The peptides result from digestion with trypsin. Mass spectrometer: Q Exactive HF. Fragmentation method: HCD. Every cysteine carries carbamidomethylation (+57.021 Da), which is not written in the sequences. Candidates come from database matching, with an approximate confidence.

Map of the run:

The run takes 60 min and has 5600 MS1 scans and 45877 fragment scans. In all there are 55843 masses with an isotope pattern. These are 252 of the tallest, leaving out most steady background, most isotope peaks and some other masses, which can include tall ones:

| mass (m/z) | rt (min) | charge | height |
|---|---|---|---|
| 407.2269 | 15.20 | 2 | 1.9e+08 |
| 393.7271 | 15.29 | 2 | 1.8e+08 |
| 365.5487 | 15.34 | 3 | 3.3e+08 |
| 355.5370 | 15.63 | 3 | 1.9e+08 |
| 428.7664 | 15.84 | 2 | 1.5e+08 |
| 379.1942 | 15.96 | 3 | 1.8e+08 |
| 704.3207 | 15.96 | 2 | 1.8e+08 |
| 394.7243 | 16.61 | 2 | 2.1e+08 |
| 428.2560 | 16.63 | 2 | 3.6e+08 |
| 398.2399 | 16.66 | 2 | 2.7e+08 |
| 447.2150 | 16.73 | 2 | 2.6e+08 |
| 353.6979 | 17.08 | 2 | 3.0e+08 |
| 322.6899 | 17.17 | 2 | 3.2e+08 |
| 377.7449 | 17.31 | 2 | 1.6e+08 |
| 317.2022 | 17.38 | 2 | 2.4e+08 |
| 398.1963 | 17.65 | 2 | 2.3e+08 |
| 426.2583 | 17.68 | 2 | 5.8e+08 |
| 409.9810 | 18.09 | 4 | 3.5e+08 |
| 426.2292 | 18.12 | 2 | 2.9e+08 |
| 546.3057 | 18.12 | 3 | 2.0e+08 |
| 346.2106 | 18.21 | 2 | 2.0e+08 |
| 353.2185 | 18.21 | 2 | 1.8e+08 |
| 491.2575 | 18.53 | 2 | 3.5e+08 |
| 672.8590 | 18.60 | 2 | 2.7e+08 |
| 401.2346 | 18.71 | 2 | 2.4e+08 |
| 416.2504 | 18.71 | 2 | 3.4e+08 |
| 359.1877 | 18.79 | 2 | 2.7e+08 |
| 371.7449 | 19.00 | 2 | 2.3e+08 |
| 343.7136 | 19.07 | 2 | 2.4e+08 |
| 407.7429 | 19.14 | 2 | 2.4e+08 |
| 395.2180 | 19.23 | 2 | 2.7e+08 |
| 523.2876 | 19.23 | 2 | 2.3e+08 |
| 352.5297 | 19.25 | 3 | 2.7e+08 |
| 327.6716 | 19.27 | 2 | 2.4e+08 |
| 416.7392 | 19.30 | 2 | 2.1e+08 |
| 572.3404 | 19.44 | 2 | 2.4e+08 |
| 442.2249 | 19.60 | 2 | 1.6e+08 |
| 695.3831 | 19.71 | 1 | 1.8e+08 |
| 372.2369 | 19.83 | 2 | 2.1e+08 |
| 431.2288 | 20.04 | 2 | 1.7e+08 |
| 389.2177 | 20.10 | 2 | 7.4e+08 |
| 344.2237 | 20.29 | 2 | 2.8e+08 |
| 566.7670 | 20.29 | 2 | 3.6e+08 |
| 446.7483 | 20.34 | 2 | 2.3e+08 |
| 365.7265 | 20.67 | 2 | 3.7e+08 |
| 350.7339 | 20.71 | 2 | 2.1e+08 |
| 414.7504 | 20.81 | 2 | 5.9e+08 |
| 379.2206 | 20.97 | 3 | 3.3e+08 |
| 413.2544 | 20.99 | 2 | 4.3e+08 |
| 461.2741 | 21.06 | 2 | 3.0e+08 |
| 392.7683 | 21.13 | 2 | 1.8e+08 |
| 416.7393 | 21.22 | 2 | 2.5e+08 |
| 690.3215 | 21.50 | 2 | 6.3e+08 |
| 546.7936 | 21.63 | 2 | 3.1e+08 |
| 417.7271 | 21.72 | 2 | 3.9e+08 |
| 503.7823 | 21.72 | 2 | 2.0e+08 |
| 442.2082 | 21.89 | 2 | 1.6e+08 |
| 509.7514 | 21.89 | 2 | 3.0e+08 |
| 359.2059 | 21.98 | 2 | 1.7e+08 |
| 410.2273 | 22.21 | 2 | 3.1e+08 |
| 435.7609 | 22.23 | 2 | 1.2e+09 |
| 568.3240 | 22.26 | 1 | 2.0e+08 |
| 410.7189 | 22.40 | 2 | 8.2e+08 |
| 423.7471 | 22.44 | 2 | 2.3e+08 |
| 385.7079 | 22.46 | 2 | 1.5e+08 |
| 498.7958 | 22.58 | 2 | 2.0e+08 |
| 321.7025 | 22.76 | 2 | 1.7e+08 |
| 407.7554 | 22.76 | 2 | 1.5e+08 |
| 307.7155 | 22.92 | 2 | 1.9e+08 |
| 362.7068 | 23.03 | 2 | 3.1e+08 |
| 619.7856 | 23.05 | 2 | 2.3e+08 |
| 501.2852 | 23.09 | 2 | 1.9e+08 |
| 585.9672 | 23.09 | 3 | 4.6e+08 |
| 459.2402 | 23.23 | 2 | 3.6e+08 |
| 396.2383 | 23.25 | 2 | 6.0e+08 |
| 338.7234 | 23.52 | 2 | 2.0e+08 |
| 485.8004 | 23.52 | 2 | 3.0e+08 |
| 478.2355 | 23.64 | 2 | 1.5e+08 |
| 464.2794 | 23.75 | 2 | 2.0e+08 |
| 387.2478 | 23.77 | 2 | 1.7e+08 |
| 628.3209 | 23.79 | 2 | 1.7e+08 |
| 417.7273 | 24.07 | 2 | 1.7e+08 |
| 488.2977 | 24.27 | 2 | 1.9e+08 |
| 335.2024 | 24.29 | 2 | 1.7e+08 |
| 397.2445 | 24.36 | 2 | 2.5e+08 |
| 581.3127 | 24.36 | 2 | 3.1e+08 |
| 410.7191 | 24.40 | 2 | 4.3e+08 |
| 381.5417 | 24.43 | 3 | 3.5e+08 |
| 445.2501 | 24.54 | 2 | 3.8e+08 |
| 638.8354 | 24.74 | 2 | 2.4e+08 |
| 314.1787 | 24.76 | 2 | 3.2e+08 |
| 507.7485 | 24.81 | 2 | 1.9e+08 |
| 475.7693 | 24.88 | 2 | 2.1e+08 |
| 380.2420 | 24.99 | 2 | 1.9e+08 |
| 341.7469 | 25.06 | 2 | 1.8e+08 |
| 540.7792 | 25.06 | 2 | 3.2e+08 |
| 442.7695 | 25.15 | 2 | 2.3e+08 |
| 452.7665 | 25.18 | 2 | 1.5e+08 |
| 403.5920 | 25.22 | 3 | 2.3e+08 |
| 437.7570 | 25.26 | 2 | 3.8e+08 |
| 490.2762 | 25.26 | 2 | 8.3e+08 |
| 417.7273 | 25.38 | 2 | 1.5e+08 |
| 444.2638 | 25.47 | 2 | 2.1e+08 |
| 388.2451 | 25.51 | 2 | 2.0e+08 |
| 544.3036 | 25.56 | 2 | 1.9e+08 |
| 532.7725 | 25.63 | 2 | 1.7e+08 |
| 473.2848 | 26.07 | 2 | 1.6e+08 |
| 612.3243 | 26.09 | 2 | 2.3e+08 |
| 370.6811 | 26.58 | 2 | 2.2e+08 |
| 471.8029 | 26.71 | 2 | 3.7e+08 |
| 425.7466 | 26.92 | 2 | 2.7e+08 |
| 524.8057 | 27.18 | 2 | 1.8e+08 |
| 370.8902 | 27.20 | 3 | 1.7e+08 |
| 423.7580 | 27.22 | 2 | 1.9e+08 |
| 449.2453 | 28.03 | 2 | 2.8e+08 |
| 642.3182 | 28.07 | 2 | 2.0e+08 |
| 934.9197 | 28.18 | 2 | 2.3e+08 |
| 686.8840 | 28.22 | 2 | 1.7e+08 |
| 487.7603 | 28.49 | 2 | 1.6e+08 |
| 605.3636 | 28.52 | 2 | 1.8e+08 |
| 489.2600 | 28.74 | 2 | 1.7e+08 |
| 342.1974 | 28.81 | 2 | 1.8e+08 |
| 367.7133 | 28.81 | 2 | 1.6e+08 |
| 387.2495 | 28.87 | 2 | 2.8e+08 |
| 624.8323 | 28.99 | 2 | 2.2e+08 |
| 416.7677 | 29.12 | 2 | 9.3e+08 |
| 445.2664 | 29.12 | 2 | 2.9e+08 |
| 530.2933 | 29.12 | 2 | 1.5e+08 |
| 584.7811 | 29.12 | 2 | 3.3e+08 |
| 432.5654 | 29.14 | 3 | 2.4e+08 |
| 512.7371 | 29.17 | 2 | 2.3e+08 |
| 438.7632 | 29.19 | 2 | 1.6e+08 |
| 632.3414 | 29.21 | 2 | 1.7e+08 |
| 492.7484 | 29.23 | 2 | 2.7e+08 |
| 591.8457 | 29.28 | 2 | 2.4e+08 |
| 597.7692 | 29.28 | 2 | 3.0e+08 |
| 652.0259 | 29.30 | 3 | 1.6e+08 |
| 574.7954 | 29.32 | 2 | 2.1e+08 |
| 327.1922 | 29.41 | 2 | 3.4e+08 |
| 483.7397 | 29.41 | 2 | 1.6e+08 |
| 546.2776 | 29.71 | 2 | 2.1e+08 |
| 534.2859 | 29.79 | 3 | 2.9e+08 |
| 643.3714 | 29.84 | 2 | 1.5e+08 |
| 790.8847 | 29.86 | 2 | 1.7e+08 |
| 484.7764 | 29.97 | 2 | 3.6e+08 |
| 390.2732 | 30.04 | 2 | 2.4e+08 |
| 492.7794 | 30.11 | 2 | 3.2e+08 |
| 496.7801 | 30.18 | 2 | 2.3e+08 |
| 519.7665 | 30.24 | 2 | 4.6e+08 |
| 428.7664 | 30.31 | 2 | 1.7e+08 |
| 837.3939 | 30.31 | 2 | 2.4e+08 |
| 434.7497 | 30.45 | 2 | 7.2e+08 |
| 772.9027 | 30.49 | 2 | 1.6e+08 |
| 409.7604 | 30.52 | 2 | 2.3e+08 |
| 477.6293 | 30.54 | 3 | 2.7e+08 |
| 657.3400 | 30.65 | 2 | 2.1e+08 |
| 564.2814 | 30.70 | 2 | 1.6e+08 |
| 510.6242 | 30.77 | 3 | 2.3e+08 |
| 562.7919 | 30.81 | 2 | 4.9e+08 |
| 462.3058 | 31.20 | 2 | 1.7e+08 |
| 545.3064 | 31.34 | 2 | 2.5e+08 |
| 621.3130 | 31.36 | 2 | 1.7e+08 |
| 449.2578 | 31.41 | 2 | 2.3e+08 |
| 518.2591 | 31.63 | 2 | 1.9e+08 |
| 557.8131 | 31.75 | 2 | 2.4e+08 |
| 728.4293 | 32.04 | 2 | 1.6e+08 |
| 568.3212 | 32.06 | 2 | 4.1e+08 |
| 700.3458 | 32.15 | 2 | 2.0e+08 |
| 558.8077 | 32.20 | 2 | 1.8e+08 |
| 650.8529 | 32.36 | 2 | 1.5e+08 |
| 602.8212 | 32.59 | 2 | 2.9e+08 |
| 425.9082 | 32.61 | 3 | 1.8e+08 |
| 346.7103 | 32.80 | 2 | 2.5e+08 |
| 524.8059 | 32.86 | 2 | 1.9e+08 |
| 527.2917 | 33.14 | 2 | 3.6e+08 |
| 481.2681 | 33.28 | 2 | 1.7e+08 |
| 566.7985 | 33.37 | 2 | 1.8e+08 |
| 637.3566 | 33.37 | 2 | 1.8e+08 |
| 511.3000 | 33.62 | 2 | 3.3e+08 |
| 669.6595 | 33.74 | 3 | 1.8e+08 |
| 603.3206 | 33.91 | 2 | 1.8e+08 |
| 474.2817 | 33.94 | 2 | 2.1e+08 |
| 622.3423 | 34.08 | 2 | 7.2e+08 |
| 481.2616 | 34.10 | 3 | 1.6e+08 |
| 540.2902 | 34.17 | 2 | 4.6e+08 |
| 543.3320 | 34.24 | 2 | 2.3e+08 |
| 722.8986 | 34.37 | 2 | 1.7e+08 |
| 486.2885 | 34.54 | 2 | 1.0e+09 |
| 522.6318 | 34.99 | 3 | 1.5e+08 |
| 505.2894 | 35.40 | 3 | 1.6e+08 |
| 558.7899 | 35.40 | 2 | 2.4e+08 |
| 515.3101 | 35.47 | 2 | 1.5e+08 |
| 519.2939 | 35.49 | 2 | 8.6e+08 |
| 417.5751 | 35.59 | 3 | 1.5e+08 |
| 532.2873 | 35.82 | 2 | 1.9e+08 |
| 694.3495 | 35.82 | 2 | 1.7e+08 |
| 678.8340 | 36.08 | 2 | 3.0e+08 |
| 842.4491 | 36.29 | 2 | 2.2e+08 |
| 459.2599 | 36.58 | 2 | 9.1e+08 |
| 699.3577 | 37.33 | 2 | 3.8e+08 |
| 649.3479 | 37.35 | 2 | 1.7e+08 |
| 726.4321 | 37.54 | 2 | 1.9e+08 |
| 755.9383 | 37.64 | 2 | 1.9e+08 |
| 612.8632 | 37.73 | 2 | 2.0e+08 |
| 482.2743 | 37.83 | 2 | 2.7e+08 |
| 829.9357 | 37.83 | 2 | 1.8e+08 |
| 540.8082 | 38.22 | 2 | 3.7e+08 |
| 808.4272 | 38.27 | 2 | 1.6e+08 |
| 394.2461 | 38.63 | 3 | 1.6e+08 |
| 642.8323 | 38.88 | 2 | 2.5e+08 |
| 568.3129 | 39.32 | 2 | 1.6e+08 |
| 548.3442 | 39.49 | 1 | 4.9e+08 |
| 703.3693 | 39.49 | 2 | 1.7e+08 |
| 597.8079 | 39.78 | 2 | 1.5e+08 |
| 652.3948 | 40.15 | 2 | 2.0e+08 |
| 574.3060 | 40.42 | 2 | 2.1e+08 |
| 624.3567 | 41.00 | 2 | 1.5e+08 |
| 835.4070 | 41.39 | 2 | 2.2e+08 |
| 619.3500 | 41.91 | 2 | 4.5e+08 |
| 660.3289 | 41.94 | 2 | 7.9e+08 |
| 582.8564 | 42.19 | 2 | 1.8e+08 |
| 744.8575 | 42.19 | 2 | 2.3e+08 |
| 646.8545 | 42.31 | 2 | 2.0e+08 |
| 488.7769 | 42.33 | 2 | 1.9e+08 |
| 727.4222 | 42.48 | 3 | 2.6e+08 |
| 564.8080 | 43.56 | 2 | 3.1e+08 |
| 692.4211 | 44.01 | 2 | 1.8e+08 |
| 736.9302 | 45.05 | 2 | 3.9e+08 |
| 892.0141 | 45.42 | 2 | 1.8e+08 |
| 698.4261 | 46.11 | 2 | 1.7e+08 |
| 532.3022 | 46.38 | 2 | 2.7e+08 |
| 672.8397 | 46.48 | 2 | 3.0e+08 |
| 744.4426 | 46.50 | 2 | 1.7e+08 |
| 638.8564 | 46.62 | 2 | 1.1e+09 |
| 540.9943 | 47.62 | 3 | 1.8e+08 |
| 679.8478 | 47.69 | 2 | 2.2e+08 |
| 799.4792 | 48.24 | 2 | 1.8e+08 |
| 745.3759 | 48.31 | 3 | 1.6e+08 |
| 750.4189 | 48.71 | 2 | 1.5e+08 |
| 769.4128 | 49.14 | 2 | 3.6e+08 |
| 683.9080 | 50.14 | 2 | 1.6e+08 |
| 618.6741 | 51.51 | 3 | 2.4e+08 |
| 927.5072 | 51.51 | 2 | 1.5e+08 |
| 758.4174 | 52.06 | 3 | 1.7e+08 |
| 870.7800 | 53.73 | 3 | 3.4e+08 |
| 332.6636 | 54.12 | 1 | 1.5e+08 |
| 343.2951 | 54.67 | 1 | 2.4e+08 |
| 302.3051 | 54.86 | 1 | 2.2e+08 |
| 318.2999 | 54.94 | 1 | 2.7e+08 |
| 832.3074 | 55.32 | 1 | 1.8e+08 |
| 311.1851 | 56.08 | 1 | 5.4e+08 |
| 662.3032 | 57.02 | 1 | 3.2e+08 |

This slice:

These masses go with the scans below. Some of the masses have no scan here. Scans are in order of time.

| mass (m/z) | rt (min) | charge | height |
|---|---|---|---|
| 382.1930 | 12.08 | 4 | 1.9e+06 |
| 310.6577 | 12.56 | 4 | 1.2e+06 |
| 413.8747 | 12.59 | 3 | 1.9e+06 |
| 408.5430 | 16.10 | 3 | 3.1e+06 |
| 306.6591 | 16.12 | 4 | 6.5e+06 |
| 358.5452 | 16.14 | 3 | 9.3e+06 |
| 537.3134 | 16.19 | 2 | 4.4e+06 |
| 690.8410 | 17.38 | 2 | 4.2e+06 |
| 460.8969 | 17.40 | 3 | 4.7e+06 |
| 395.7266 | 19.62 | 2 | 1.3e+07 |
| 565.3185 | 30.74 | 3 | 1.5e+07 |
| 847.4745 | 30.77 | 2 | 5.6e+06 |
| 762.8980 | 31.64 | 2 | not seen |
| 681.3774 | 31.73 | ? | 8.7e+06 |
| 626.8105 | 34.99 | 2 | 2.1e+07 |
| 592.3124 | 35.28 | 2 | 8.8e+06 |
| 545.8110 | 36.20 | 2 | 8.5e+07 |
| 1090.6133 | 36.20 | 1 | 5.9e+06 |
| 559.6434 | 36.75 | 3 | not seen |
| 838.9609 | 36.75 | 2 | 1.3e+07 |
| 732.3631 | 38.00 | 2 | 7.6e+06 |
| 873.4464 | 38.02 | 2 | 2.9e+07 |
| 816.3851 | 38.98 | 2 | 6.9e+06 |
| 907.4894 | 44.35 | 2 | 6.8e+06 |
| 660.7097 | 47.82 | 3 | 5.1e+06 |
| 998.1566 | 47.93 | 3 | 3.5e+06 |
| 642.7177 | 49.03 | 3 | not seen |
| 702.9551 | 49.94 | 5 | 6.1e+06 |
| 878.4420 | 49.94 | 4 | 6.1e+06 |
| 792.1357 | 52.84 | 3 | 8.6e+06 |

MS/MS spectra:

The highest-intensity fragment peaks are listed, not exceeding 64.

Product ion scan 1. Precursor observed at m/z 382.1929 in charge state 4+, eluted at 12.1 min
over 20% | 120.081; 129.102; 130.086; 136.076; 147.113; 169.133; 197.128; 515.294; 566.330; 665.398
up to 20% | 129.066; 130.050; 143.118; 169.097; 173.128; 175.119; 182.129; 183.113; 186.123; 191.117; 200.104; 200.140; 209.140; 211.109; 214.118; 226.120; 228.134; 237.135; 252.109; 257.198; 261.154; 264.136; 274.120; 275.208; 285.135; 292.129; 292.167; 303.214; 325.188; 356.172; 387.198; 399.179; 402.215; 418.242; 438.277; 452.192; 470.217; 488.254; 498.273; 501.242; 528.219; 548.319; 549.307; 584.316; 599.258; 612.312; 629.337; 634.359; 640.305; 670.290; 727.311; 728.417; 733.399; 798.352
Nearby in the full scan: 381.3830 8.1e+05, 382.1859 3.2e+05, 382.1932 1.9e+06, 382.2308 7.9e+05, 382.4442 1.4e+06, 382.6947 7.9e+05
Hits:
1) AFHNEAQVNPDRK, confident
Matched peaks: F immonium at 120.081; y1-H2O at 129.102; y1-NH3 at 130.086; y1 at 147.113; a2 at 191.117; y2 at 303.214; b3 at 356.172; int(FHN) at 399.179; y3 at 418.242; int(HNEA) at 452.192; b4 at 470.217; y4-NH3 at 498.273; y4 at 515.294; int(FHNE) at 528.219; b5 at 599.258; y5-NH3 at 612.312; y5 at 629.337; b6 at 670.290; b7 at 798.352

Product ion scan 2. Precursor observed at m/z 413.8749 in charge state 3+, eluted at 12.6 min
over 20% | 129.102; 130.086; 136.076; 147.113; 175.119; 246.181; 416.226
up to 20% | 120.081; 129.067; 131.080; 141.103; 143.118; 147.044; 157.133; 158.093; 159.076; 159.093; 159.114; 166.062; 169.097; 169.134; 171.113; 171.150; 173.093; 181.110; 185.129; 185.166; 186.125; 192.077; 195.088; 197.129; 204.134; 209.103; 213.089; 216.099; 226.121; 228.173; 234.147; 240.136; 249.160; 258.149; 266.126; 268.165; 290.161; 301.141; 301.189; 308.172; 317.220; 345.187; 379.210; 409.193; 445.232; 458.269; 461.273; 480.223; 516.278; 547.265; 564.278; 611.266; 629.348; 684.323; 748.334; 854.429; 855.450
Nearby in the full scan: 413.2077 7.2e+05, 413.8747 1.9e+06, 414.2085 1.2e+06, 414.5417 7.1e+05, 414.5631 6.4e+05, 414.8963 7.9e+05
Hits:
1) LAHGIHMASM(+15.99)R, confident
Matched peaks: a2 at 157.133; y1-NH3 at 158.093; y1 at 175.119; b2 at 185.129; y3-CH4SO at 345.187; b4 at 379.210; y3 at 409.193; b8^2 at 416.226; y4 at 480.223; y5-CH4SO at 547.265; y5 at 611.266; b6 at 629.348; y6-CH4SO at 684.323; y6 at 748.334; y8-CH4SO at 854.429

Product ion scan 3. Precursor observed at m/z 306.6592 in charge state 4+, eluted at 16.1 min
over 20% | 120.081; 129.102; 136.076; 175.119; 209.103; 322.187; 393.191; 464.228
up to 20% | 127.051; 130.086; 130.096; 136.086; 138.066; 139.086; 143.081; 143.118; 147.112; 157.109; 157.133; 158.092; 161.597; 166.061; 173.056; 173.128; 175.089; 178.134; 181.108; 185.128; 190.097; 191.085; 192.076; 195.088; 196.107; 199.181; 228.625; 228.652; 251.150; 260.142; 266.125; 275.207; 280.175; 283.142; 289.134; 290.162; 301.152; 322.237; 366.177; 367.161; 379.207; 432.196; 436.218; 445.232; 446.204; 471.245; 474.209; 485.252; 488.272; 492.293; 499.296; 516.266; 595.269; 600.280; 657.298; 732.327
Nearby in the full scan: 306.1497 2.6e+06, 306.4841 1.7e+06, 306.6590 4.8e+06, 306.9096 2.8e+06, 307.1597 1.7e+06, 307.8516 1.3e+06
Compared with scan 2, the neutral mass is about 16.00 Da lighter. The peaks in common include that scan's b2, b4 and y1. Shifted by that mass: that scan's y3 to 393.191, y4 to 464.228, y5 to 595.269, y6 to 732.327.
Hits:
1) LAHGIHMASMR, confident
Matched peaks: y1-H2O at 157.109; a2 at 157.133; y1-NH3 at 158.092; b3^2 at 161.597; y1 at 175.119; b2 at 185.128; int(AHG) at 266.125; y2-NH3 at 289.134; b3 at 322.187; b4 at 379.207; y3 at 393.191; int(HGIH) at 445.232; y4 at 464.228; b5 at 492.293; y5 at 595.269; y6 at 732.327

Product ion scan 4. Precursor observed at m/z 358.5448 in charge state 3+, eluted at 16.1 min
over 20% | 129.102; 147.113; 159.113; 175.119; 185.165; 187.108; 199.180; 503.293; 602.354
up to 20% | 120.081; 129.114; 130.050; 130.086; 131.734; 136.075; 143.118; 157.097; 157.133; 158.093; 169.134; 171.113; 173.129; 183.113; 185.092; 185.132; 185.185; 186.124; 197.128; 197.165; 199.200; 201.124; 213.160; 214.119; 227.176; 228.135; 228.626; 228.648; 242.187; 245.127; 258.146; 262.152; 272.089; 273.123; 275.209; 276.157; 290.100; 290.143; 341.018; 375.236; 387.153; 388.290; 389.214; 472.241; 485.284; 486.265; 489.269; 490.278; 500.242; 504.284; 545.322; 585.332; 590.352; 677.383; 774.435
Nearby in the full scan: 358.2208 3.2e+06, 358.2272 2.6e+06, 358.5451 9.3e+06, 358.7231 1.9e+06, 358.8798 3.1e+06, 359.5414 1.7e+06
Hits:
1) SVIPSSDIKK, confident
Matched peaks: y1-H2O at 129.102; y1-NH3 at 130.086; y1 at 147.113; a2 at 159.113; b2 at 187.108; int(SSD-H2O) at 272.089; y2 at 275.209; int(SSD) at 290.100; int(PSSD) at 387.153; y3 at 388.290; y9-NH3^2 at 485.284; y5 at 590.352; y6 at 677.383; y7 at 774.435

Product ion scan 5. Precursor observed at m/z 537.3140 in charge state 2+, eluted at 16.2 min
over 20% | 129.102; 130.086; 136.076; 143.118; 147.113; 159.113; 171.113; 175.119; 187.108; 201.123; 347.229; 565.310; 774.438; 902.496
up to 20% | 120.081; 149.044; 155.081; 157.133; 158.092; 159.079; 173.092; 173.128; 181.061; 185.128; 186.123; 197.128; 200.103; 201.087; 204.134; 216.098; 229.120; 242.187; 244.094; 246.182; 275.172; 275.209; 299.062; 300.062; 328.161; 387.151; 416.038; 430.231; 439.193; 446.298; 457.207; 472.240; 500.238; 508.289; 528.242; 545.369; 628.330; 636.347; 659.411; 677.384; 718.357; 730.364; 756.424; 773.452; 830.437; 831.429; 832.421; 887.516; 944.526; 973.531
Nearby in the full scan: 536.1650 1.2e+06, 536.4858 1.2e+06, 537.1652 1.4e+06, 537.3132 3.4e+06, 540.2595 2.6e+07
The same neutral mass as scan 4, at another charge and at about the same time. The peaks in common include that scan's b2, y1, y2, y6 and y7.
Hits:
1) SVIPSSDIKK, confident
Matched peaks: y1-H2O at 129.102; y1-NH3 at 130.086; y1 at 147.113; a2 at 159.113; b2 at 187.108; y2 at 275.209; int(PSSD) at 387.151; int(PSSDI) at 500.238; int(PSSDIK) at 628.330; y6 at 677.384; y7-H2O at 756.424; y7 at 774.438; y8 at 887.516

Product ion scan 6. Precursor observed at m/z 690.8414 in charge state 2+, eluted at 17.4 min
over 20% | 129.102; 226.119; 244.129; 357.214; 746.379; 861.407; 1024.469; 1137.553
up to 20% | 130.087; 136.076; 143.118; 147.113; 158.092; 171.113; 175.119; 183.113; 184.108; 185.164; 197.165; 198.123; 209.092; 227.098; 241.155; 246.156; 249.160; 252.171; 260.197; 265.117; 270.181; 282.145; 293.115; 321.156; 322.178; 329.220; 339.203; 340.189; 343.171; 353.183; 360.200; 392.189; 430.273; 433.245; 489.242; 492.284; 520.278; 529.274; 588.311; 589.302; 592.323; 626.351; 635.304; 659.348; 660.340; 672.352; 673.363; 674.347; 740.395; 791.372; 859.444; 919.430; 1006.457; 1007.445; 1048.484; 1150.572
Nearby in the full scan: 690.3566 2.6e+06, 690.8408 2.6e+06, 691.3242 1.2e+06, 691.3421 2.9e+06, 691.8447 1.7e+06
Hits:
1) DKIYDSAVENAR, confident
Matched peaks: Y immonium at 136.076; int(AV-CO) at 143.118; y1-NH3 at 158.092; int(AV) at 171.113; y1 at 175.119; b2-H2O at 226.119; b2 at 244.129; y2 at 246.156; a3 at 329.220; b3-H2O at 339.203; b3-NH3 at 340.189; y3-NH3 at 343.171; b3 at 357.214; y3 at 360.200; y4 at 489.242; a4 at 492.284; b4 at 520.278; y5 at 588.311; b5 at 635.304; y6 at 659.348; y7 at 746.379; y8 at 861.407; y9-H2O at 1006.457; y9-NH3 at 1007.445; y9 at 1024.469; y10 at 1137.553

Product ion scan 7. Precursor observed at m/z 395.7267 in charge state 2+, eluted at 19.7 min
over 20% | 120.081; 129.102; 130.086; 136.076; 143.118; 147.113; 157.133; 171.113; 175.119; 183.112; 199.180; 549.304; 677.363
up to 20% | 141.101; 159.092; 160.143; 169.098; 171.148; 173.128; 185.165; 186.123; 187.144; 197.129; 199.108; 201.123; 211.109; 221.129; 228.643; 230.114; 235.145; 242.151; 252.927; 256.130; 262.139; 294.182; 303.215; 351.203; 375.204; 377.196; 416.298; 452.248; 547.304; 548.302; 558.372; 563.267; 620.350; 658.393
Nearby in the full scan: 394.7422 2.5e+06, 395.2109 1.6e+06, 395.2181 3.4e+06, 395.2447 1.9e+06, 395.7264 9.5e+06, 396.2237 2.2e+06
Hits:
1) LGAPTGFK, confident
Matched peaks: F immonium at 120.081; y1-H2O at 129.102; y1-NH3 at 130.086; int(AP-CO) at 141.101; a2 at 143.118; y1 at 147.113; int(AP) at 169.098; b2 at 171.113; int(PT) at 199.108; b3 at 242.151; int(PTG) at 256.130; y2 at 294.182; y3 at 351.203; y4 at 452.248; y5 at 549.304; y7 at 677.363

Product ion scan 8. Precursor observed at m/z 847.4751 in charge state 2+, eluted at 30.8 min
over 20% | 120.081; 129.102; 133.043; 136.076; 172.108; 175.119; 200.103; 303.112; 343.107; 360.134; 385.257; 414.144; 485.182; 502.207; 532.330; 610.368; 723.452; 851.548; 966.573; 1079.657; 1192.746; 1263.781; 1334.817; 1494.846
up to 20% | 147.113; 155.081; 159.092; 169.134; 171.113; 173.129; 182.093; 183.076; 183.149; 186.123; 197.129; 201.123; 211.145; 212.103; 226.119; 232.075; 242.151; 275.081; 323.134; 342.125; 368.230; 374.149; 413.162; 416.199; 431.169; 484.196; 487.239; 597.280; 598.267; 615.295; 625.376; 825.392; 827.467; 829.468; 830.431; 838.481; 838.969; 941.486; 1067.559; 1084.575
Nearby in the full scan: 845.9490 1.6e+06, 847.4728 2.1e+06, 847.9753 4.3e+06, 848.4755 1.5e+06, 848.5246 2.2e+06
Hits:
1) QACAALIDKLPQPIR, confident
Matched peaks: C(cam) immonium at 133.043; a2 at 172.108; y1 at 175.119; b2-H2O at 182.093; b2-NH3 at 183.076; int(LP-CO) at 183.149; b2 at 200.103; int(LP) at 211.145; int(PQ) at 226.119; int(AC) at 232.075; int(ACA) at 303.112; b3-H2O at 342.125; b3-NH3 at 343.107; b3 at 360.134; y3-NH3 at 368.230; int(ACAA) at 374.149; y3 at 385.257; b4-H2O at 413.162; b4-NH3 at 414.144; int(CAAL) at 416.199; b4 at 431.169; b5-H2O at 484.196; b5-NH3 at 485.182; b5 at 502.207; b6-H2O at 597.280; b6-NH3 at 598.267; y5 at 610.368; b6 at 615.295; y6 at 723.452; b8-H2O at 825.392; parent-NH3^2 at 838.969; y7 at 851.548; y8 at 966.573; b10-NH3 at 1067.559; y9 at 1079.657; b10 at 1084.575; y10 at 1192.746; y11 at 1263.781; y12 at 1334.817; y13 at 1494.846

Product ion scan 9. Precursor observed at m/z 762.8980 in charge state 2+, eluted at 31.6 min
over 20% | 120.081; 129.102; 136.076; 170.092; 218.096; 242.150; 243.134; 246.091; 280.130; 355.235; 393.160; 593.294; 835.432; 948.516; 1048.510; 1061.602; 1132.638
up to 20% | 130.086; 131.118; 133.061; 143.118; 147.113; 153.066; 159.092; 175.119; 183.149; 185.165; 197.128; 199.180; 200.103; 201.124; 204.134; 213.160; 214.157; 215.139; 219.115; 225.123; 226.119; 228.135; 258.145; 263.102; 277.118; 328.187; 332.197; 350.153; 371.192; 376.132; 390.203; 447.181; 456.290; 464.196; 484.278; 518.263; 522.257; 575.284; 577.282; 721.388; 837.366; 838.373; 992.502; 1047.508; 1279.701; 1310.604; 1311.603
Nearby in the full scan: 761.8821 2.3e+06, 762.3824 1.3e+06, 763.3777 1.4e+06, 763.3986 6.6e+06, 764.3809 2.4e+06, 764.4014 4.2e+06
Hits:
1) NMFALLNKPGYEK, confident
Matched peaks: F immonium at 120.081; y1-H2O at 129.102; y1-NH3 at 130.086; Y immonium at 136.076; y1 at 147.113; a2 at 218.096; int(FA) at 219.115; int(LN) at 228.135; b2 at 246.091; y2-H2O at 258.145; int(FAL) at 332.197; int(MFA) at 350.153; b3-NH3 at 376.132; b3 at 393.160; b4 at 464.196; y5-H2O at 575.284; b5 at 577.282; y5 at 593.294; y6 at 721.388; y7 at 835.432; y8 at 948.516; y9 at 1061.602; y10 at 1132.638; y11 at 1279.701

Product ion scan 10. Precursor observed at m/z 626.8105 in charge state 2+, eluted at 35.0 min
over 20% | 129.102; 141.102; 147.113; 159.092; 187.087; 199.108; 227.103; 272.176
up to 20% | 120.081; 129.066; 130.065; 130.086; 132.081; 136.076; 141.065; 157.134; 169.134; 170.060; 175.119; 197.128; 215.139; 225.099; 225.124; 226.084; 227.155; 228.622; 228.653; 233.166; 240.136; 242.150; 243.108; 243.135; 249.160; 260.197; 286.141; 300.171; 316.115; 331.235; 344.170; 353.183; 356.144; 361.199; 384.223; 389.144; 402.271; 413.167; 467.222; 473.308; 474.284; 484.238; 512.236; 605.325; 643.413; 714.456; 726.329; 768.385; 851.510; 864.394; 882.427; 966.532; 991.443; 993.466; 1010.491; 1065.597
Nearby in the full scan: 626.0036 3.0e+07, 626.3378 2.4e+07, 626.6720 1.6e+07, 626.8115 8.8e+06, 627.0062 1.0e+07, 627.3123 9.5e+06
Hits:
1) ELQNYMIWR, confident
Matched peaks: Y immonium at 136.076; W immonium at 159.092; y1 at 175.119; a2 at 215.139; b2-H2O at 225.124; b2 at 243.135; y2-NH3 at 344.170; b3-H2O at 353.183; y2 at 361.199; b4-H2O at 467.222; y3 at 474.284; y4 at 605.325; y5 at 768.385; y6 at 882.427; y7-NH3 at 993.466; y7 at 1010.491
Another precursor seems to contribute: LWPEEGVVDHAGIAAALK (3+, m/z 626.00): y1 at 147.113; y2 at 260.197; b2 at 300.171; y3 at 331.235; y4 at 402.271; y5 at 473.308; y7 at 643.413; y8 at 714.456; y9 at 851.510

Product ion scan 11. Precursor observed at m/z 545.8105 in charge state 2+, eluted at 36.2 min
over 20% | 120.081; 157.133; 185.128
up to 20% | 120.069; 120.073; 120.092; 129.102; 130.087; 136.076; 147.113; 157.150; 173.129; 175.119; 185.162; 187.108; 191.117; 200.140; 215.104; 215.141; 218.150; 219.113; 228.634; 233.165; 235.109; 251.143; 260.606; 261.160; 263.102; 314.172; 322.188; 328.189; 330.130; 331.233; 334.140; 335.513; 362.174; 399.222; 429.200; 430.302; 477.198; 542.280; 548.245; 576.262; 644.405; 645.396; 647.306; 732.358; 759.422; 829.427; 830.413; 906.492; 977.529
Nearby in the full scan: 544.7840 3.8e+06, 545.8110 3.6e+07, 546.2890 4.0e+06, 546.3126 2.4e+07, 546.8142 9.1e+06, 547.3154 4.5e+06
Hits:
1) IAFDVDVLAK, confident
Matched peaks: F immonium at 120.081; y1-H2O at 129.102; y1-NH3 at 130.087; y1 at 147.113; a2 at 157.133; b2 at 185.128; int(DV-CO) at 187.108; int(AF-CO) at 191.117; y2-H2O at 200.140; int(DV) at 215.104; y2 at 218.150; int(AF) at 219.113; int(FD-CO) at 235.109; int(FD) at 263.102; int(VDV) at 314.172; int(DVL) at 328.189; int(DVD) at 330.130; y3 at 331.233; int(AFD) at 334.140; int(DVLA) at 399.222; int(DVDV) at 429.200; y4 at 430.302; int(FDVD) at 477.198; y6 at 644.405; y7 at 759.422; y8 at 906.492; y9 at 977.529

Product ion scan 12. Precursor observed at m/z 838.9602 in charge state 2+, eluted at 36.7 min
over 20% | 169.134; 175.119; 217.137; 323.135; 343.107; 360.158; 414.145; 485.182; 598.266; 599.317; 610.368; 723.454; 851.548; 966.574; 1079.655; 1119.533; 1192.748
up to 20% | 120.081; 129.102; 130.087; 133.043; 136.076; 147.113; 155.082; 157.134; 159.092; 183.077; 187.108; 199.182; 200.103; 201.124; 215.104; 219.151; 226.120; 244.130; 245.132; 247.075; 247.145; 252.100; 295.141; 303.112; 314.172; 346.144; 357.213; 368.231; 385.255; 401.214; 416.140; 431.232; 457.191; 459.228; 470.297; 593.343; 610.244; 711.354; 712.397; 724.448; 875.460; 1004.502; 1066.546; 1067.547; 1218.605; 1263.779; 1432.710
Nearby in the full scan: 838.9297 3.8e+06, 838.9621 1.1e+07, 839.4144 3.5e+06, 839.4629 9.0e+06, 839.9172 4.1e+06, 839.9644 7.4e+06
Relative to scan 8, the neutral mass is about 17.03 Da lighter. The peaks in common include scan 8's y3, y5, y6, y7, y8, y9, y10 and y11. Shifted by that mass: that scan's b2 to 183.077, b3 to 343.107, b4 to 414.145, b5 to 485.182, b6 to 598.266.
Hits:
1) (-17.03)-QACAALIDKLPQPIR, confident
Matched peaks: C(cam) immonium at 133.043; a2 at 155.082; y1 at 175.119; b2 at 183.077; int(PQ) at 226.120; int(DK) at 244.130; int(ACA) at 303.112; b3 at 343.107; int(IDK) at 357.213; y3-NH3 at 368.231; y3 at 385.255; b4 at 414.145; int(LIDK) at 470.297; b5 at 485.182; y5-NH3 at 593.343; b6 at 598.266; y5 at 610.368; b7 at 711.354; y6 at 723.454; y7 at 851.548; y8 at 966.574; b10 at 1067.547; y9 at 1079.655; y10 at 1192.748; y11 at 1263.779

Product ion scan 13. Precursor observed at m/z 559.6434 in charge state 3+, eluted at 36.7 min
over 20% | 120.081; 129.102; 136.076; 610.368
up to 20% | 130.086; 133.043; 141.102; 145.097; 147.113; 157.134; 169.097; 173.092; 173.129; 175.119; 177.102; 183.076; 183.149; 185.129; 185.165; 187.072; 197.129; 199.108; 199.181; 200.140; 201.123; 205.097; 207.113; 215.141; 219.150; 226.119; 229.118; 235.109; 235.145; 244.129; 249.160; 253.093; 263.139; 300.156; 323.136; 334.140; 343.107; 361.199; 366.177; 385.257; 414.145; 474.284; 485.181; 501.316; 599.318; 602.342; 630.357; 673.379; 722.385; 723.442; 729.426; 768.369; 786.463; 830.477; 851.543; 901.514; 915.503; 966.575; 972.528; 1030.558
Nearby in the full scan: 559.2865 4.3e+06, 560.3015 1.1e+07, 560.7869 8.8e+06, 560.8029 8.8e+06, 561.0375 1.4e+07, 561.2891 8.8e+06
Same neutral mass as scan 12, in a different charge state and at about the same time. The peaks in common include scan 12's b3, b4, b5, y1, y3, y5, y7 and y8.
Hits:
1) (-17.03)-QACAALIDKLPQPIR, probable
Matched peaks: C(cam) immonium at 133.043; y1 at 175.119; b2 at 183.076; b3 at 343.107; y3 at 385.257; b4 at 414.145; b5 at 485.181; y5 at 610.368; y7 at 851.543; y8 at 966.575

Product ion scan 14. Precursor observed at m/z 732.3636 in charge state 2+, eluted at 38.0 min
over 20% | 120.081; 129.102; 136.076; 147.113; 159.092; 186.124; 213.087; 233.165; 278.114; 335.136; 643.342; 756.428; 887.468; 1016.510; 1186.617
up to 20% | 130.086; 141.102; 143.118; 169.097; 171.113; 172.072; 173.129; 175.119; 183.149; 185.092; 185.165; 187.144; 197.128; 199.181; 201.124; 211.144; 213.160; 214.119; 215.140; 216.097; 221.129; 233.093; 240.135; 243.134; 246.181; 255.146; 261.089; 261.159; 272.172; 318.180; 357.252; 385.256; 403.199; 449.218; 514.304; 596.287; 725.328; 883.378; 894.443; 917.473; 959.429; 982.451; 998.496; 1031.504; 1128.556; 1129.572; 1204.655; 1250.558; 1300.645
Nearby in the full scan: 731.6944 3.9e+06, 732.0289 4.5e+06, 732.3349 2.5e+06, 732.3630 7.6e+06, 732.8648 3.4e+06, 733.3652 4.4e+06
Hits: no reliable match

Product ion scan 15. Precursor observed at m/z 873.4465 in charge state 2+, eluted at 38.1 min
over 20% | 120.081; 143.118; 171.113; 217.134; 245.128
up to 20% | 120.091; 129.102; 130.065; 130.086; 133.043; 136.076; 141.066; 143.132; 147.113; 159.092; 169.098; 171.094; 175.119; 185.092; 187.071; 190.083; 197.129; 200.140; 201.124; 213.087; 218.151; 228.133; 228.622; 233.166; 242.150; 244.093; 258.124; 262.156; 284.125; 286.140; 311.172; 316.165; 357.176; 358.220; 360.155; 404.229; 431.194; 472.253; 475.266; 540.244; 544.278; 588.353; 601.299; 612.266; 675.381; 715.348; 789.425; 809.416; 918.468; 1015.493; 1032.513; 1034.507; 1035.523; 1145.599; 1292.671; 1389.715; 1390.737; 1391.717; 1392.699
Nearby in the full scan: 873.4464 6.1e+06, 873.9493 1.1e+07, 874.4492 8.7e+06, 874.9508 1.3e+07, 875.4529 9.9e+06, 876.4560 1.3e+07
Hits: unknown

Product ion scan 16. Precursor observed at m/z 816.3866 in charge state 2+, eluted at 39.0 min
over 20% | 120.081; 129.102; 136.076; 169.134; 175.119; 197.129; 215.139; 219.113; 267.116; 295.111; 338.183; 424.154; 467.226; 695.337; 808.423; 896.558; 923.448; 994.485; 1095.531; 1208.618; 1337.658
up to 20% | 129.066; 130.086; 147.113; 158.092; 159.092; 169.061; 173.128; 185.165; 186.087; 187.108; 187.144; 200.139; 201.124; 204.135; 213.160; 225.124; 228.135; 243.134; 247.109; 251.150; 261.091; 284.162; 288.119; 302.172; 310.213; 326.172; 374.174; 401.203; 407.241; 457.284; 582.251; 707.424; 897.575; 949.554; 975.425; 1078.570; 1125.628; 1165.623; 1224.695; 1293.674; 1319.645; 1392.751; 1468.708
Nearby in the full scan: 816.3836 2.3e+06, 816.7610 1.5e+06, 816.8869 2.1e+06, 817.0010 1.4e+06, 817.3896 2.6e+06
Hits:
1) YMELTADIIDEYR, confident
Matched peaks: Y immonium at 136.076; y1-NH3 at 158.092; y1 at 175.119; int(LT-CO) at 187.144; int(LT-H2O) at 197.129; int(LT) at 215.139; int(EL-H2O) at 225.124; int(EL) at 243.134; int(ME) at 261.091; a2 at 267.116; int(TAD) at 288.119; b2 at 295.111; y2 at 338.183; int(MEL) at 374.174; int(LTAD) at 401.203; b3 at 424.154; y3 at 467.226; y4 at 582.251; y5 at 695.337; y6 at 808.423; y7 at 923.448; y8 at 994.485; y9 at 1095.531; y10 at 1208.618; y11-H2O at 1319.645; y11 at 1337.658; y12 at 1468.708

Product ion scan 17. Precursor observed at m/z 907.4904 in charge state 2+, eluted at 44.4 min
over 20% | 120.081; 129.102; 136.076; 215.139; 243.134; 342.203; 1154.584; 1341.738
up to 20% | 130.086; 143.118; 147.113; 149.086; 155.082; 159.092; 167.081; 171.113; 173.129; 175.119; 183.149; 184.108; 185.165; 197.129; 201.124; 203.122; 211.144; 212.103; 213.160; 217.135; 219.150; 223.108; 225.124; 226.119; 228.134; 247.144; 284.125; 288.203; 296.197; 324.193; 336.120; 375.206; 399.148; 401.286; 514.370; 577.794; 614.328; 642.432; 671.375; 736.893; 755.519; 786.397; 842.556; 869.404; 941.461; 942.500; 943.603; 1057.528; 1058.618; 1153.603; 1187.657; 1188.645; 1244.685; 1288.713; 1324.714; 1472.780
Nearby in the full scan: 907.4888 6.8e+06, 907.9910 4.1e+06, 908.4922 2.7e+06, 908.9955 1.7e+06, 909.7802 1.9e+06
Hits:
1) ELVMPGEDTSLQLLLR, confident
Matched peaks: int(PG) at 155.082; int(SL-CO) at 173.129; y1 at 175.119; int(LV-CO) at 185.165; int(SL) at 201.124; int(LV) at 213.160; a2 at 215.139; b2-H2O at 225.124; b2 at 243.134; int(PGE) at 284.125; y2 at 288.203; b3-H2O at 324.193; b3 at 342.203; int(PGED) at 399.148; y3 at 401.286; y4 at 514.370; y11-NH3^2 at 614.328; y5 at 642.432; y12^2 at 671.375; y13^2 at 736.893; y6 at 755.519; y7 at 842.556; y8 at 943.603; y9 at 1058.618; y10 at 1187.657; y11 at 1244.685; y12-NH3 at 1324.714; y12 at 1341.738; y13 at 1472.780

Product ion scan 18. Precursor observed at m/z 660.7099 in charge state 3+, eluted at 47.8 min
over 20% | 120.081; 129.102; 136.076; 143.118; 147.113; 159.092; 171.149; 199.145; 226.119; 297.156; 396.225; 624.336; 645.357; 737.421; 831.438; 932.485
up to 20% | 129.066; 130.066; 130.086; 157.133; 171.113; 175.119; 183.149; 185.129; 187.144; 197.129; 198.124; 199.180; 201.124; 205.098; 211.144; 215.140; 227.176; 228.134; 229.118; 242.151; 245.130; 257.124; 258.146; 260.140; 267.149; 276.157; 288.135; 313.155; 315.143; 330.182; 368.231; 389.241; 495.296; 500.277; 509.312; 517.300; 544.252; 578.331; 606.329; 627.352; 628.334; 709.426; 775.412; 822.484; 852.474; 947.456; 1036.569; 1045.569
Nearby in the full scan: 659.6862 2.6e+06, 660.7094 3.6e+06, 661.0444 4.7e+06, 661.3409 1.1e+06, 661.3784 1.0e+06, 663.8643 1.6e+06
Hits:
1) VVPQAVLDLLTWQQLEK, confident
Matched peaks: y1-H2O at 129.102; y1-NH3 at 130.086; y1 at 147.113; W immonium at 159.092; a2 at 171.149; b2 at 199.145; y2-H2O at 258.146; y2 at 276.157; int(PQA) at 297.156; y3 at 389.241; int(VPQA) at 396.225; b5 at 495.296; y4-NH3 at 500.277; int(PQAVL) at 509.312; y4 at 517.300; int(TWQQ) at 544.252; int(PQAVLD) at 624.336; y5-H2O at 627.352; y5-NH3 at 628.334; y5 at 645.357; y6 at 831.438; y7 at 932.485; y8 at 1045.569

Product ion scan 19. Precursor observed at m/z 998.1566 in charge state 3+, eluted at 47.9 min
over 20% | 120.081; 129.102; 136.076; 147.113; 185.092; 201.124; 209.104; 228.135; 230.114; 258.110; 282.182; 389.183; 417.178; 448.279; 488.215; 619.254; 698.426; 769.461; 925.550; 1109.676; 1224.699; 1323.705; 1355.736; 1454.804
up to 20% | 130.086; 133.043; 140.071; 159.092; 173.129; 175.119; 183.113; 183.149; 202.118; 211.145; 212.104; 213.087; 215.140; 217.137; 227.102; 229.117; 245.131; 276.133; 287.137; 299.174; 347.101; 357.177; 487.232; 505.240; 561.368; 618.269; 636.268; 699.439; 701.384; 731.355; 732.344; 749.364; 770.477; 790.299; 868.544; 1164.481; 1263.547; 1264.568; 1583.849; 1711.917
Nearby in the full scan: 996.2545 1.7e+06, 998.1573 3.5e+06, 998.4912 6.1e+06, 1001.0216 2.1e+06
Hits:
1) QTGFAMLCEGSVQEVMDLAGVAHLSTIK, confident
Matched peaks: F immonium at 120.081; y1-H2O at 129.102; y1-NH3 at 130.086; C(cam) immonium at 133.043; y1 at 147.113; int(LS-CO) at 173.129; int(LS-H2O) at 183.113; int(LS) at 201.124; a2 at 202.118; int(AH) at 209.104; b2-H2O at 212.104; b2-NH3 at 213.087; int(TI) at 215.140; int(ML-CO) at 217.137; int(VQ) at 228.135; int(EV) at 229.117; b2 at 230.114; int(ML) at 245.131; int(QE) at 258.110; int(GFA) at 276.133; b3 at 287.137; int(AGVA) at 299.174; int(CEG) at 347.101; int(VQE) at 357.177; b4-NH3 at 417.178; y4 at 448.279; b5-H2O at 487.232; b5-NH3 at 488.215; b5 at 505.240; y5 at 561.368; b6-H2O at 618.269; b6-NH3 at 619.254; y6 at 698.426; b7-H2O at 731.355; b7-NH3 at 732.344; b7 at 749.364; y7 at 769.461; y9 at 925.550; y11 at 1109.676; b11-H2O at 1164.481; y12 at 1224.699; b12-H2O at 1263.547; b24-NH3^2 at 1264.568; y13 at 1355.736; y14 at 1454.804; y15 at 1583.849; y16 at 1711.917

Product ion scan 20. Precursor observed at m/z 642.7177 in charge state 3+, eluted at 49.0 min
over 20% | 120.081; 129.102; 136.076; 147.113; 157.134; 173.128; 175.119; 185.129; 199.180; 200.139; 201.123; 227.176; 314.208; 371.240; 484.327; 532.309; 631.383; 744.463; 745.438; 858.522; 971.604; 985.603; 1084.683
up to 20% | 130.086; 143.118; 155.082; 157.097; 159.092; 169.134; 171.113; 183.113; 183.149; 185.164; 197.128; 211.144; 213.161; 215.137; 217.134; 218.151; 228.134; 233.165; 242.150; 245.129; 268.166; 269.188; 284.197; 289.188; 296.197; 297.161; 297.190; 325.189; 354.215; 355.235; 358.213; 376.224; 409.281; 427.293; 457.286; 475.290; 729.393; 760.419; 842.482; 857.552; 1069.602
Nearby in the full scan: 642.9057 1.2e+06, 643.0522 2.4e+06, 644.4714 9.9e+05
Hits:
1) IAVAYGPGLVGALLVGVSAAK, confident
Matched peaks: y1-H2O at 129.102; y1-NH3 at 130.086; Y immonium at 136.076; y1 at 147.113; a2 at 157.134; b2 at 185.129; y2-H2O at 200.139; y2-NH3 at 201.123; y2 at 218.151; int(VGA) at 228.134; int(AVA) at 242.150; int(PGL) at 268.166; b3 at 284.197; y3 at 289.188; int(GPGL) at 325.189; b4 at 355.235; y4-H2O at 358.213; y4 at 376.224; y5 at 475.290; y6 at 532.309; y7 at 631.383; b8 at 729.393; y8 at 744.463; b9 at 842.482; y9 at 857.552; y11 at 985.603; b12 at 1069.602; y12 at 1084.683

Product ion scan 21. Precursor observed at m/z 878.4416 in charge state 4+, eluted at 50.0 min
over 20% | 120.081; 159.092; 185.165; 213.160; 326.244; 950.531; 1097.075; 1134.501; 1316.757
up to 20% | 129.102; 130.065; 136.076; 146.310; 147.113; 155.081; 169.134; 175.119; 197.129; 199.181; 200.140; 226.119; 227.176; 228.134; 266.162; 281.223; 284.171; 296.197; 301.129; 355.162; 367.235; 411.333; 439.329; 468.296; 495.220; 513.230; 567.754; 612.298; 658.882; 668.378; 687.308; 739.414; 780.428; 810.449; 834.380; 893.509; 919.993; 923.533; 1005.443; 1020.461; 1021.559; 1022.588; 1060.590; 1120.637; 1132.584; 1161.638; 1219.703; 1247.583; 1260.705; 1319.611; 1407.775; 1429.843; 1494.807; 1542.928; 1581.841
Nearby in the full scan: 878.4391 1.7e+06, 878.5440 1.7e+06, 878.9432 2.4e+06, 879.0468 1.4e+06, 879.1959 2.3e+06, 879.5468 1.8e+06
Hits:
1) IDSHSFFWNIAPGAESAVSSFVTHLAAAEALHK, confident
Matched peaks: F immonium at 120.081; y1-H2O at 129.102; y1 at 147.113; W immonium at 159.092; int(APG) at 226.119; y2-H2O at 266.162; y2 at 284.171; int(PGAE) at 355.162; y4 at 468.296; int(PGAESA) at 513.230; b9^2 at 567.754; y6 at 668.378; b6 at 687.308; y7 at 739.414; y8 at 810.449; b7 at 834.380; y18^2 at 919.993; y9 at 923.533; b8 at 1020.461; y10 at 1060.590; y22^2 at 1097.075; y23^2 at 1132.584; b9 at 1134.501; y11 at 1161.638; b10 at 1247.583; y12 at 1260.705; y13 at 1407.775; y14 at 1494.807; y15 at 1581.841
Another precursor seems to contribute: VLLLPVVAGISYELIR (2+, m/z 878.04): y1 at 175.119; b2 at 213.160; b3 at 326.244; b4 at 439.329; y6 at 780.428; y7 at 893.509; y8 at 950.531; y10 at 1120.637; y11 at 1219.703; y12 at 1316.757; y13 at 1429.843; y14 at 1542.928

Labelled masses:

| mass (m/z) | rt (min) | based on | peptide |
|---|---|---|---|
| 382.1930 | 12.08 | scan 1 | AFHNEAQVNPDRK |
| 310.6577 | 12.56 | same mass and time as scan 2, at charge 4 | LAHGIHMASM(+15.99)R |
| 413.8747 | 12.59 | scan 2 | LAHGIHMASM(+15.99)R |
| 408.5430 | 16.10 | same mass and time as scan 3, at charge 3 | LAHGIHMASMR |
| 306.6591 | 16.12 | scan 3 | LAHGIHMASMR |
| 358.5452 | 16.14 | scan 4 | SVIPSSDIKK |
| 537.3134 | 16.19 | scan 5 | SVIPSSDIKK |
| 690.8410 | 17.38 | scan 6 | DKIYDSAVENAR |
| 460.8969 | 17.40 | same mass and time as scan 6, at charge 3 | DKIYDSAVENAR |
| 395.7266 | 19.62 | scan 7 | LGAPTGFK |
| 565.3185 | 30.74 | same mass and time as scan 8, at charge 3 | QACAALIDKLPQPIR |
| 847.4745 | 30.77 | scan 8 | QACAALIDKLPQPIR |
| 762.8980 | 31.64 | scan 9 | NMFALLNKPGYEK |
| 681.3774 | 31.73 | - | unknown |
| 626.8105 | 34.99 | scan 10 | ELQNYMIWR |
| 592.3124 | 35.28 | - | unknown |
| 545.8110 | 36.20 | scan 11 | IAFDVDVLAK |
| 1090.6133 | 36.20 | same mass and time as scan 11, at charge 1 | IAFDVDVLAK |
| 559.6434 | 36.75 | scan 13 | (-17.03)-QACAALIDKLPQPIR |
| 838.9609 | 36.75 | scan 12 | (-17.03)-QACAALIDKLPQPIR |
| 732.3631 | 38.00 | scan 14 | unknown |
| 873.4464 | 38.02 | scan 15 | unknown |
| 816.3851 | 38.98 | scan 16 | YMELTADIIDEYR |
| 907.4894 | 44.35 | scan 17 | ELVMPGEDTSLQLLLR |
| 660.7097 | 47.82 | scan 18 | VVPQAVLDLLTWQQLEK |
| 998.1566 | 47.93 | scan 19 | QTGFAMLCEGSVQEVMDLAGVAHLSTIK |
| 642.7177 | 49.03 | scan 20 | IAVAYGPGLVGALLVGVSAAK |
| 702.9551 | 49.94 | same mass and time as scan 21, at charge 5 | IDSHSFFWNIAPGAESAVSSFVTHLAAAEALHK |
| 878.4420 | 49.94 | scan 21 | IDSHSFFWNIAPGAESAVSSFVTHLAAAEALHK |
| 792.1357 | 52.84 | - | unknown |